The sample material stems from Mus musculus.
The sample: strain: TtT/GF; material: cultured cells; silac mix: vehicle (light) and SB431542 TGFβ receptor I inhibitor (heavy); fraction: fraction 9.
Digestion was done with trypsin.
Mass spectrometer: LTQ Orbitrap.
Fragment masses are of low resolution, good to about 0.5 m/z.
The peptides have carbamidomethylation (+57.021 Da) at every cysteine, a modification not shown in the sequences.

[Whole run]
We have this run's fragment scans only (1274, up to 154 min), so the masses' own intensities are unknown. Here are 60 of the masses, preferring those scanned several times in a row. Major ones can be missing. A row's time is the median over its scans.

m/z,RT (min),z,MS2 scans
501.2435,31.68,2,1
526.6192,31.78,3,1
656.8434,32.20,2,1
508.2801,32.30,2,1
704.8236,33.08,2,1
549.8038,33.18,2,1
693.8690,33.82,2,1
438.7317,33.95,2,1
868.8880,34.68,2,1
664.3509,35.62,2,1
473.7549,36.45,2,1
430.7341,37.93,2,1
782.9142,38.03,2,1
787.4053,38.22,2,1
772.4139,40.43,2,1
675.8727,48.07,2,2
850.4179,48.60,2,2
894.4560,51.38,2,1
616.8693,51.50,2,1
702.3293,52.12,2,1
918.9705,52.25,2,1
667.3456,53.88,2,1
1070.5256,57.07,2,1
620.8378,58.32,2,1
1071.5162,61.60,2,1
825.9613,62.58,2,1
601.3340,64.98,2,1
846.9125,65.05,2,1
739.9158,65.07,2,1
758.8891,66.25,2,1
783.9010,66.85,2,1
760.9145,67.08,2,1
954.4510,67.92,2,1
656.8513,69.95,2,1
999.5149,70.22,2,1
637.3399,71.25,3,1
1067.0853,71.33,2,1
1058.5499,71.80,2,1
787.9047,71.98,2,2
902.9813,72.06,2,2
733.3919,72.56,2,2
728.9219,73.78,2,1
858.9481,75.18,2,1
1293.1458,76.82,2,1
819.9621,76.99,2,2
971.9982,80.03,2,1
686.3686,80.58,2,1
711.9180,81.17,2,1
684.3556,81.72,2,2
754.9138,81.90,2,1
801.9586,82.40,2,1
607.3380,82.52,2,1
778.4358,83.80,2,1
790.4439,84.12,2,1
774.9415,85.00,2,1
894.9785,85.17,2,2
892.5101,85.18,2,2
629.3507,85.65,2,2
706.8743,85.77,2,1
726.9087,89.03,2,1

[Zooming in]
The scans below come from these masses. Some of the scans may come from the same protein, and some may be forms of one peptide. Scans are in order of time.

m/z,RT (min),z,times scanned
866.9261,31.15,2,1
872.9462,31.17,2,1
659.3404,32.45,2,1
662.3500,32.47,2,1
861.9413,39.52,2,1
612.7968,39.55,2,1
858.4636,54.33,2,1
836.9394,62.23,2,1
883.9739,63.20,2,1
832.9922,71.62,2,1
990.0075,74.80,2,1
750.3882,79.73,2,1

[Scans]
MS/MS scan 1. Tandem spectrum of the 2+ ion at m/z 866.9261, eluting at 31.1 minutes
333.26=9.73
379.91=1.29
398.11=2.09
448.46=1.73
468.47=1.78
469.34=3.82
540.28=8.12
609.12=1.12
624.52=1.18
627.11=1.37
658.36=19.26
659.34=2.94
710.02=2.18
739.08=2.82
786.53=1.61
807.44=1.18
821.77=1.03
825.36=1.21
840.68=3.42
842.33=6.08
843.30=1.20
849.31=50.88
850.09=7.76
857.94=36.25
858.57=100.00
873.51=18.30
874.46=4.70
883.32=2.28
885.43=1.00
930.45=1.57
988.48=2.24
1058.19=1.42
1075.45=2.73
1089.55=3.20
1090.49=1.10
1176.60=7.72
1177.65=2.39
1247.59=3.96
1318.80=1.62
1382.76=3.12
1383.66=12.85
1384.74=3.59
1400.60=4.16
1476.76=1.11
Assignment: QQSAAASTDSKPIDASR
Probability correct: 0.99
Protein: Aminoacyl tRNA synthase complex-interacting multifunctional protein 1 (Aimp1, P31230)
Marked peaks:
y3 333.26
y6 658.36
y7 786.53
y8 873.51
y9 988.48
y10 1089.55
y11 1176.60
y12 1247.59
y15(2+) 739.08
b11 1075.45
b14 1400.60
b4-17 398.11
b5-17 469.34
b6-17 540.28
b9-18 842.33
b14-18 1382.76
b14-17 1383.66
p-18(2+) 857.94
y6+i 659.34
y8+i 874.46
y10+i 1090.49
y11+i 1177.65
b14-17+i 1384.74

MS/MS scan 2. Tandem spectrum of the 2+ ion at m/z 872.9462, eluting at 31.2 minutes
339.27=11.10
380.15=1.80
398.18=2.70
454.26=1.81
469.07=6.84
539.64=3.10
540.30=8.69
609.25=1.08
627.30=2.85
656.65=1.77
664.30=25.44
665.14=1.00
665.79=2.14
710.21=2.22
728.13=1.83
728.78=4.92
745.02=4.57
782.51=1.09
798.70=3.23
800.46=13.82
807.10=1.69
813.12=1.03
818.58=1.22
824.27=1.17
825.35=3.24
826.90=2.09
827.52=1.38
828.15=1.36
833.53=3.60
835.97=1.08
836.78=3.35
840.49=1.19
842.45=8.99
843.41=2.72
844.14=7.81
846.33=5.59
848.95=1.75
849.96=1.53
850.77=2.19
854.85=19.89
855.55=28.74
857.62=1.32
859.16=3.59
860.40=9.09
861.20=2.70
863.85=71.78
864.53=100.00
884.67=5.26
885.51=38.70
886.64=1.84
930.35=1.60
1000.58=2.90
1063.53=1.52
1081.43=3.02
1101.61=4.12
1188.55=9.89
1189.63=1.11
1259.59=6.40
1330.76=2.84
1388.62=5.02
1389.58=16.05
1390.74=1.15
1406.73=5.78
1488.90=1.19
Relative to scan 1, the neutral mass is about 12.04 Da heavier. Shifted by that mass: scan 1's y7 to 798.70, y8 to 885.51, y9 to 1000.58, y10 to 1101.61, y11 to 1188.55.
Assignment: QQSAAASTDSK(+6)PIDASR(+6)
Probability correct: 0.99
Protein: Aminoacyl tRNA synthase complex-interacting multifunctional protein 1 (Aimp1, P31230)
Marked peaks:
y3 339.27
y4 454.26
y6 664.30
y7 798.70
y8 885.51
y9 1000.58
y10 1101.61
y11 1188.55
y12 1259.59
y13 1330.76
y13(2+) 665.79
y15(2+) 745.02
b9 860.40
b11 1081.43
b14 1406.73
b4-17 398.18
b5-17 469.07
b6-17 540.30
b7-17 627.30
b9-18 842.45
b14-18 1388.62
b14-17 1389.58
p-18(2+) 863.85
y6+i 665.14
y8+i 886.64
y11+i 1189.63
b14-17+i 1390.74

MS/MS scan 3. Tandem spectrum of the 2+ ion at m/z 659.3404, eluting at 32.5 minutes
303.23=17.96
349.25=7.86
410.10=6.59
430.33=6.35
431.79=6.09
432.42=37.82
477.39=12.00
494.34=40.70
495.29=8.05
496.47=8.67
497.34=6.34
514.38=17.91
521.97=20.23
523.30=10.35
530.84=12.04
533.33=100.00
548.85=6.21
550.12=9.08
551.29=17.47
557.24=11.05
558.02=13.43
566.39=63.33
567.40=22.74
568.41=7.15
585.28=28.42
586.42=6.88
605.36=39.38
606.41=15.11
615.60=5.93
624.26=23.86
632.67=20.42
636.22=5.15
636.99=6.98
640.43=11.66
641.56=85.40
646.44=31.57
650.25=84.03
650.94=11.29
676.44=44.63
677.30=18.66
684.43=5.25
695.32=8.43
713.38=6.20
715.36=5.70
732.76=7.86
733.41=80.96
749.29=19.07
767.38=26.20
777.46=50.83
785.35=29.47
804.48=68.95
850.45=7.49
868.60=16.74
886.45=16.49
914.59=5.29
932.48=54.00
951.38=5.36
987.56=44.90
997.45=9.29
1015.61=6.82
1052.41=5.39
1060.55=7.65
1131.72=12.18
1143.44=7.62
Assignment: SVAQQASLTEQR
Probability correct: 0.99
Protein: Rap1 GTPase-GDP dissociation stimulator 1 (Rap1gds1, E9Q912)
Marked peaks:
y2 303.23
y3 432.42
y4 533.33
y5 646.44
y6 733.41
y7 804.48
y8 932.48
y9 1060.55
y9(2+) 530.84
y10 1131.72
y10(2+) 566.39
b5 514.38
b6 585.28
b8 785.35
b9 886.45
b10 1015.61
y6-18 715.36
y8-18 914.59
y9-18(2+) 521.97
b8-18 767.38
b10-18 997.45
p-18(2+) 650.25
b6+i 586.42

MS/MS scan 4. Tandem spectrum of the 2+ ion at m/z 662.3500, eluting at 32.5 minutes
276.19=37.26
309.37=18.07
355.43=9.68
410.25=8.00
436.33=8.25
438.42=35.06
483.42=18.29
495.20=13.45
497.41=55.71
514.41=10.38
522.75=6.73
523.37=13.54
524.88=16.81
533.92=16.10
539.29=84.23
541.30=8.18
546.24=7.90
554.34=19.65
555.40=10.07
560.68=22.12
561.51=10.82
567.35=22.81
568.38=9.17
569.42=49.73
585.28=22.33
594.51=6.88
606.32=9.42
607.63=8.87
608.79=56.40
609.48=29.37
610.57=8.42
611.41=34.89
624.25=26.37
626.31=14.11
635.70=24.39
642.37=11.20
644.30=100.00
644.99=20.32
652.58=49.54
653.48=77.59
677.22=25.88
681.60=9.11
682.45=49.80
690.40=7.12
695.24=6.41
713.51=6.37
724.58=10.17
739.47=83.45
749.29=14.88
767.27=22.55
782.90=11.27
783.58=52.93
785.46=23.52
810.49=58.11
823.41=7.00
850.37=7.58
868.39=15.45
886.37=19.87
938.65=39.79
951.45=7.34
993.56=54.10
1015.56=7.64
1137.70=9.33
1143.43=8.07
Relative to scan 3, the neutral mass is about 6.02 Da heavier. Shared peaks include scan 3's b5, b6, b8, b9 and b10. Shifted by that mass: that scan's y2 to 309.37, y3 to 438.42, y4 to 539.29, y5 to 652.58, y6 to 739.47.
Assignment: SVAQQASLTEQR(+6)
Probability correct: 0.99
Protein: Rap1 GTPase-GDP dissociation stimulator 1 (Rap1gds1, E9Q912)
Marked peaks:
y2 309.37
y3 438.42
y4 539.29
y5 652.58
y6 739.47
y7 810.49
y8 938.65
y9(2+) 533.92
y10 1137.70
y10(2+) 569.42
b5 514.41
b6 585.28
b8 785.46
b9 886.37
b10 1015.56
b11 1143.43
b5-17 497.41
b6-18 567.35
b9-18 868.39
p-18(2+) 653.48
b6-18+i 568.38

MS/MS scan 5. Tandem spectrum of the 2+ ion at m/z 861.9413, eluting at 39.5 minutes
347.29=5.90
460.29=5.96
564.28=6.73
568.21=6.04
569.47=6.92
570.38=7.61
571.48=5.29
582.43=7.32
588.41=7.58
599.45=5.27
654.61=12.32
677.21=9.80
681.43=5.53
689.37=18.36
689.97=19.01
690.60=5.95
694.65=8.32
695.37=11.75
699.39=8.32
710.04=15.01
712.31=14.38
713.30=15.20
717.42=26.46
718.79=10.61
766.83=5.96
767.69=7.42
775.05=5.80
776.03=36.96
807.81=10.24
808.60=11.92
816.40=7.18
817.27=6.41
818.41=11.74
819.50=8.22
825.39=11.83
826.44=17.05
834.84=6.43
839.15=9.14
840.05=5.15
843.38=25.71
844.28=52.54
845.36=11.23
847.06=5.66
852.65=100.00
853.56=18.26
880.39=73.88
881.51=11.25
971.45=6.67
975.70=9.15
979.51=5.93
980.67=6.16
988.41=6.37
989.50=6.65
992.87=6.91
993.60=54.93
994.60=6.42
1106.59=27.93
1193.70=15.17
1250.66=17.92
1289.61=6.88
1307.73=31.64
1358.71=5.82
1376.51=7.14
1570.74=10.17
Assignment: TANEGGSLLYEQLGHK(+6)
Probability correct: 0.99
Protein: Sodium-coupled neutral amino acid symporter 2 (Slc38a2, Q8CFE6)
Marked peaks:
y3 347.29
y4 460.29
y5 588.41
y6 717.42
y7 880.39
y8 993.60
y9 1106.59
y10 1193.70
y11 1250.66
y12 1307.73
y12(2+) 654.61
y13(2+) 718.79
y14(2+) 776.03
b9 843.38
b15 1570.74
y5-18 570.38
y6-18 699.39
y12-18 1289.61
y13-18(2+) 710.04
b8-18 712.31
b8-17 713.30
b9-18 825.39
b9-17 826.44
b10-18 988.41
b10-17 989.50
b13-18 1358.71
p-18(2+) 852.65
y7+i 881.51
y8+i 994.60

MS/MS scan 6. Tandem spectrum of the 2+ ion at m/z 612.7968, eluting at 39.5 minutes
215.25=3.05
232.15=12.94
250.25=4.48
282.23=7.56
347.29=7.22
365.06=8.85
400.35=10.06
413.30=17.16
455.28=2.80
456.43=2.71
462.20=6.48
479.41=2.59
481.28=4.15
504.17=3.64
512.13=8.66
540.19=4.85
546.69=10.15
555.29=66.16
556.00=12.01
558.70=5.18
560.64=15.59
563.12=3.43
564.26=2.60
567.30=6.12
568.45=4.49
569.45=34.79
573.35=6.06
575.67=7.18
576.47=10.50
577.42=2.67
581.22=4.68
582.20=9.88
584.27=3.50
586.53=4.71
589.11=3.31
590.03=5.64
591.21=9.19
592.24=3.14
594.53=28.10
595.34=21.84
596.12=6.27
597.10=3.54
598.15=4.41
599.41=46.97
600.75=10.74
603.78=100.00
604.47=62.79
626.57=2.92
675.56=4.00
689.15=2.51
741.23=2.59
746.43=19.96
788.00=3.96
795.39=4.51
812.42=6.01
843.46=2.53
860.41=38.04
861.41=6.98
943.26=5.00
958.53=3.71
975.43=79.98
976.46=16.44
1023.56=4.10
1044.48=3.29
Assignment: DK(+6)DNFWMTR(+6)
Probability correct: 0.99
Protein: Actin-related protein 2 (Actr2, P61161)
Marked peaks:
y2 282.23
y3 413.30
y4 599.41
y5 746.43
y6 860.41
y7 975.43
y8(2+) 555.29
b2 250.25
b6 812.42
b8 1044.48
y6-17 843.46
y7-17 958.53
b2-18 232.15
b3-18 347.29
b4-17 462.20
b6-17 795.39
p-18(2+) 603.78
y6+i 861.41
y7+i 976.46

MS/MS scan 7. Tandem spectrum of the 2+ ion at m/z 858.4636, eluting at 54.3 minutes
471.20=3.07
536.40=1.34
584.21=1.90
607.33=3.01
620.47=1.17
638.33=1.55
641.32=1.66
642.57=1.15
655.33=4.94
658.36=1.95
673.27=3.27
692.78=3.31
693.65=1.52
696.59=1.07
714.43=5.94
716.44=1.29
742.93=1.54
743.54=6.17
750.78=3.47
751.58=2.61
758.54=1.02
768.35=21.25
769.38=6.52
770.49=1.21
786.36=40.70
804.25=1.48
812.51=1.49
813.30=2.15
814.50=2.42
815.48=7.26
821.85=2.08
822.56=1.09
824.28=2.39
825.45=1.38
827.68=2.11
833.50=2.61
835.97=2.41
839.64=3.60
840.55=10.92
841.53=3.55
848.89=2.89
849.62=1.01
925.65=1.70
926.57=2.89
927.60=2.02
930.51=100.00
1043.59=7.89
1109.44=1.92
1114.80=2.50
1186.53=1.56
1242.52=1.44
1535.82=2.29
Assignment: TLMQQALPPEAQQVR(+6)
Probability correct: 0.99
Protein: ADP-ribosylation factor-binding protein GGA1 (Gga1, Q8R0H9)
Marked peaks:
y5 607.33
y7 833.50
y8 930.51
y9 1043.59
b6 673.27
b7 786.36
b14 1535.82
y7-18 815.48
b6-18 655.33
b7-18 768.35

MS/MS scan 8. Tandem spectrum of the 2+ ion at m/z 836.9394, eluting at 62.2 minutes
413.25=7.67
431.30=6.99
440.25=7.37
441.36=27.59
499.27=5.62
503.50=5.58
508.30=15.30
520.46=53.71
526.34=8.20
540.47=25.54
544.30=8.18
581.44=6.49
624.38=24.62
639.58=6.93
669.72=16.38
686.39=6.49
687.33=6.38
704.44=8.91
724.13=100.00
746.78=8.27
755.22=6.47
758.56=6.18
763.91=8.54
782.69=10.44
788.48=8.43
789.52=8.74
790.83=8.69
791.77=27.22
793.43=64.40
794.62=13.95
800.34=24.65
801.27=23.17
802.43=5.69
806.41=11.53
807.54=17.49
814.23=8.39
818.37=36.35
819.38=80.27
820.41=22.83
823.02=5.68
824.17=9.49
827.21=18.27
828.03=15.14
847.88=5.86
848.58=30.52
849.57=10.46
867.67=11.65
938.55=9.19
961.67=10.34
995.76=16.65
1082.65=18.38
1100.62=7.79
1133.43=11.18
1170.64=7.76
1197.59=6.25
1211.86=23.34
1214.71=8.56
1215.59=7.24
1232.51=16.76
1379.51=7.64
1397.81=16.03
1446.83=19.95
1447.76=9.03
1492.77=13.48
Assignment: FQSVESGANNVVFIR(+6)
Probability correct: 0.99
Protein: THUMP domain-containing protein 1 (Thumpd1, Q99J36)
Marked peaks:
y3 441.36
y4 540.47
y5 639.58
y7 867.67
y8 938.55
y9 995.76
y10 1082.65
y11 1211.86
y13 1397.81
b8 806.41
b11 1133.43
b12 1232.51
b14 1492.77
b8-18 788.48
b8-17 789.52
b12-18 1214.71

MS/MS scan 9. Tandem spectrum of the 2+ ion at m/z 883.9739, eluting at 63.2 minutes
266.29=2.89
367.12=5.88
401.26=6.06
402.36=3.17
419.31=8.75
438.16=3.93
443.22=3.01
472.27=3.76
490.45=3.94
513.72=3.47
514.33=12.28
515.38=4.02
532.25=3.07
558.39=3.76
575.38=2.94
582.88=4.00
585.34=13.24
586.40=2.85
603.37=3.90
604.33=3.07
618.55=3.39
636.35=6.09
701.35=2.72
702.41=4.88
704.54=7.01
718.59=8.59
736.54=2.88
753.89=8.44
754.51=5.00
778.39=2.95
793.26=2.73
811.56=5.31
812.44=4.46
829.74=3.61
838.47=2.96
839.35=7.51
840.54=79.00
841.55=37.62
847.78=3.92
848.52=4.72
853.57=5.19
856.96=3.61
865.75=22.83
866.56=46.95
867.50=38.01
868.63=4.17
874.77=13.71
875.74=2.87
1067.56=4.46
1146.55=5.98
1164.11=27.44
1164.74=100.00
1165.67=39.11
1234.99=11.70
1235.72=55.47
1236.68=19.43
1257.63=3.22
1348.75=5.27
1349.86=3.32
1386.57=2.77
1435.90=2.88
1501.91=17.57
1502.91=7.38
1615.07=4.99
Assignment: IFASIAPSIYGHEDIK(+6)
Probability correct: 0.99
Protein: DNA replication licensing factor MCM2 (Mcm2, P97310)
Marked peaks:
y2 266.29
y6 704.54
y9 1067.56
y10 1164.74
y10(2+) 582.88
y11 1235.72
y11(2+) 618.55
y12 1348.75
y13 1435.90
y13(2+) 718.59
y14(2+) 753.89
b4 419.31
b5 532.25
b6 603.37
b12 1257.63
b14 1501.91
b15 1615.07
y10-18 1146.55
b4-18 401.26
b5-18 514.33
b6-18 585.34
a6 575.38
p-18(2+) 874.77
b5-18+i 515.38
b6-18+i 586.40
y10+i 1165.67
y11+i 1236.68
y12+i 1349.86
b14+i 1502.91

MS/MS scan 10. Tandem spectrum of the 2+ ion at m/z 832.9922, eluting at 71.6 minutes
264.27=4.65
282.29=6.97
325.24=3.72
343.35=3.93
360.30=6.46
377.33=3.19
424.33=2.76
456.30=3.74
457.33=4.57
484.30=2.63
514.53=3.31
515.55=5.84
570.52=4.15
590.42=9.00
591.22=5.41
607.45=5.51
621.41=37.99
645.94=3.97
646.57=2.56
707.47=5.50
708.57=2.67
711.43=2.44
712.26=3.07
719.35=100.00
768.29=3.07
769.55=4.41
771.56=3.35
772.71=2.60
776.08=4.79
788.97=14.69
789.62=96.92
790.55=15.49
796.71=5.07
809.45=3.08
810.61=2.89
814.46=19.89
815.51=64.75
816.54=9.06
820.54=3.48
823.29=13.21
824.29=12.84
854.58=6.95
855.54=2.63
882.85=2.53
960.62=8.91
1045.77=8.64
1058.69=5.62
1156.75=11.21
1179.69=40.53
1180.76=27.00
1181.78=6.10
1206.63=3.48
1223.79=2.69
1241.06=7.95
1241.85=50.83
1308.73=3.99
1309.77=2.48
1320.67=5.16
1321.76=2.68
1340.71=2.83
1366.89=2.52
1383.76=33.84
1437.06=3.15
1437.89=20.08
Assignment: NLPVPVYLR(+6)PLDEK(+6)
Probability correct: 0.99
Protein: C-Jun-amino-terminal kinase-interacting protein 4 (Spag9, Q58A65)
Marked peaks:
y2 282.29
y5 607.45
y6 769.55
y8 1045.77
y10 1241.85
y10(2+) 621.41
y12 1437.89
y12(2+) 719.35
y13(2+) 776.08
b3 325.24
b4 424.33
b9 1058.69
b12 1383.76
y2-18 264.27
y5-17 590.42
y10-18 1223.79
b12-17 1366.89

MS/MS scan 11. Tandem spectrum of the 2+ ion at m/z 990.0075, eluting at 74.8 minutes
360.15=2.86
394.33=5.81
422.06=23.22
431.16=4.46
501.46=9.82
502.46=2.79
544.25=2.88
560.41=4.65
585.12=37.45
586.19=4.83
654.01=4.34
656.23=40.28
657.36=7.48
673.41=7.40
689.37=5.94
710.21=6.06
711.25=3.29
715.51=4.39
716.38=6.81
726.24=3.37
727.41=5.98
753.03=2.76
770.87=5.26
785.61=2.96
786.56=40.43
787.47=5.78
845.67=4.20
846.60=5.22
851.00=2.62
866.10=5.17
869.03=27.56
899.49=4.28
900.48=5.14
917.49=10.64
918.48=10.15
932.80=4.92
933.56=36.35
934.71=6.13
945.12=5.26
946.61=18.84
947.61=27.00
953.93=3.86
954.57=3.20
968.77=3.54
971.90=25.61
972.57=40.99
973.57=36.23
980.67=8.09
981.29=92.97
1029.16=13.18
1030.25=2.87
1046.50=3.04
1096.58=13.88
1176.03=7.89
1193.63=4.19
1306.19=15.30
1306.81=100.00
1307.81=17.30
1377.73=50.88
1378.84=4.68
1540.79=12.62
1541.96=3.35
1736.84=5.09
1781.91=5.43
Assignment: QNPVYAPLYFPEELHR(+6)
Probability correct: 0.99
Protein: Heme oxygenase 1 (Hmox1, P14901)
Marked peaks:
y3 431.16
y4 560.41
y5 689.37
y6 786.56
y7 933.56
y8 1096.58
y10 1306.81
y10(2+) 654.01
y11 1377.73
y12 1540.79
y12(2+) 770.87
y14 1736.84
y14(2+) 869.03
b6 673.41
b9 1046.50
b10 1193.63
b6-17 656.23
b15-17 1781.91
p-18(2+) 981.29
b6-17+i 657.36
y6+i 787.47
y7+i 934.71
y10+i 1307.81
y11+i 1378.84
y12+i 1541.96

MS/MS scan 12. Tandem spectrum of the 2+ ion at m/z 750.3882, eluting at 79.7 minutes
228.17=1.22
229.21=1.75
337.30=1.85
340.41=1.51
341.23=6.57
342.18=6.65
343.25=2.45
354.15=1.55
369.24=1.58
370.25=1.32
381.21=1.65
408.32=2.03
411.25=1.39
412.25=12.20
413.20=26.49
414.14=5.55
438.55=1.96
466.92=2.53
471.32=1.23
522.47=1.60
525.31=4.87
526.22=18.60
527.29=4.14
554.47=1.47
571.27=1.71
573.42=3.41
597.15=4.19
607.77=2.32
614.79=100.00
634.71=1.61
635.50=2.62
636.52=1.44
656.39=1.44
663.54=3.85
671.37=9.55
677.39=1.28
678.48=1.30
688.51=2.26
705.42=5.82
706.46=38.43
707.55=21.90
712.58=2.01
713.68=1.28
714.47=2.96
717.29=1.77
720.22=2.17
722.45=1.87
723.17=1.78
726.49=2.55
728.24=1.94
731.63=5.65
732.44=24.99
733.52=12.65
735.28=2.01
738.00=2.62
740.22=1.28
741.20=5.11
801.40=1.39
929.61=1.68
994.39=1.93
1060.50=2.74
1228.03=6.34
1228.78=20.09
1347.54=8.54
Assignment: SAIPAMQLDCFIK(+6)
Probability correct: 0.99
Protein: Peflin (Pef1, Q8BFY6)
Marked peaks:
y3 413.20
y4 573.42
y5 688.51
y8 1060.50
y10 1228.78
y10(2+) 614.79
y12(2+) 706.46
b12 1347.54
a4 341.23
a5 412.25
y3+i 414.14

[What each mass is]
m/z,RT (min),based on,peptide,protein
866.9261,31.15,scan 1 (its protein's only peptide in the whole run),QQSAAASTDSKPIDASR,Aimp1 (rests on one peptide)
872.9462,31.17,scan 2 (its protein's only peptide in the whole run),QQSAAASTDSK(+6)PIDASR(+6),Aimp1 (rests on one peptide)
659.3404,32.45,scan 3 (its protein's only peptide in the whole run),SVAQQASLTEQR,Rap1gds1 (rests on one peptide)
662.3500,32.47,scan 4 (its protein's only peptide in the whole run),SVAQQASLTEQR(+6),Rap1gds1 (rests on one peptide)
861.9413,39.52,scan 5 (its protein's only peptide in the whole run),TANEGGSLLYEQLGHK(+6),Slc38a2 (rests on one peptide)
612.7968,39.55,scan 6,DK(+6)DNFWMTR(+6),Actr2
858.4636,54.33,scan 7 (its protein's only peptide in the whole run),TLMQQALPPEAQQVR(+6),Gga1 (rests on one peptide)
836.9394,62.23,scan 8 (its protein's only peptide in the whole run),FQSVESGANNVVFIR(+6),Thumpd1 (rests on one peptide)
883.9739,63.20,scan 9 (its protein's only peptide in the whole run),IFASIAPSIYGHEDIK(+6),Mcm2 (rests on one peptide)
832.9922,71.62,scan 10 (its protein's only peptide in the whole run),NLPVPVYLR(+6)PLDEK(+6),Spag9 (rests on one peptide)
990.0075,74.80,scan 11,QNPVYAPLYFPEELHR(+6),Hmox1
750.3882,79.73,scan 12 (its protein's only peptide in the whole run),SAIPAMQLDCFIK(+6),Pef1 (rests on one peptide)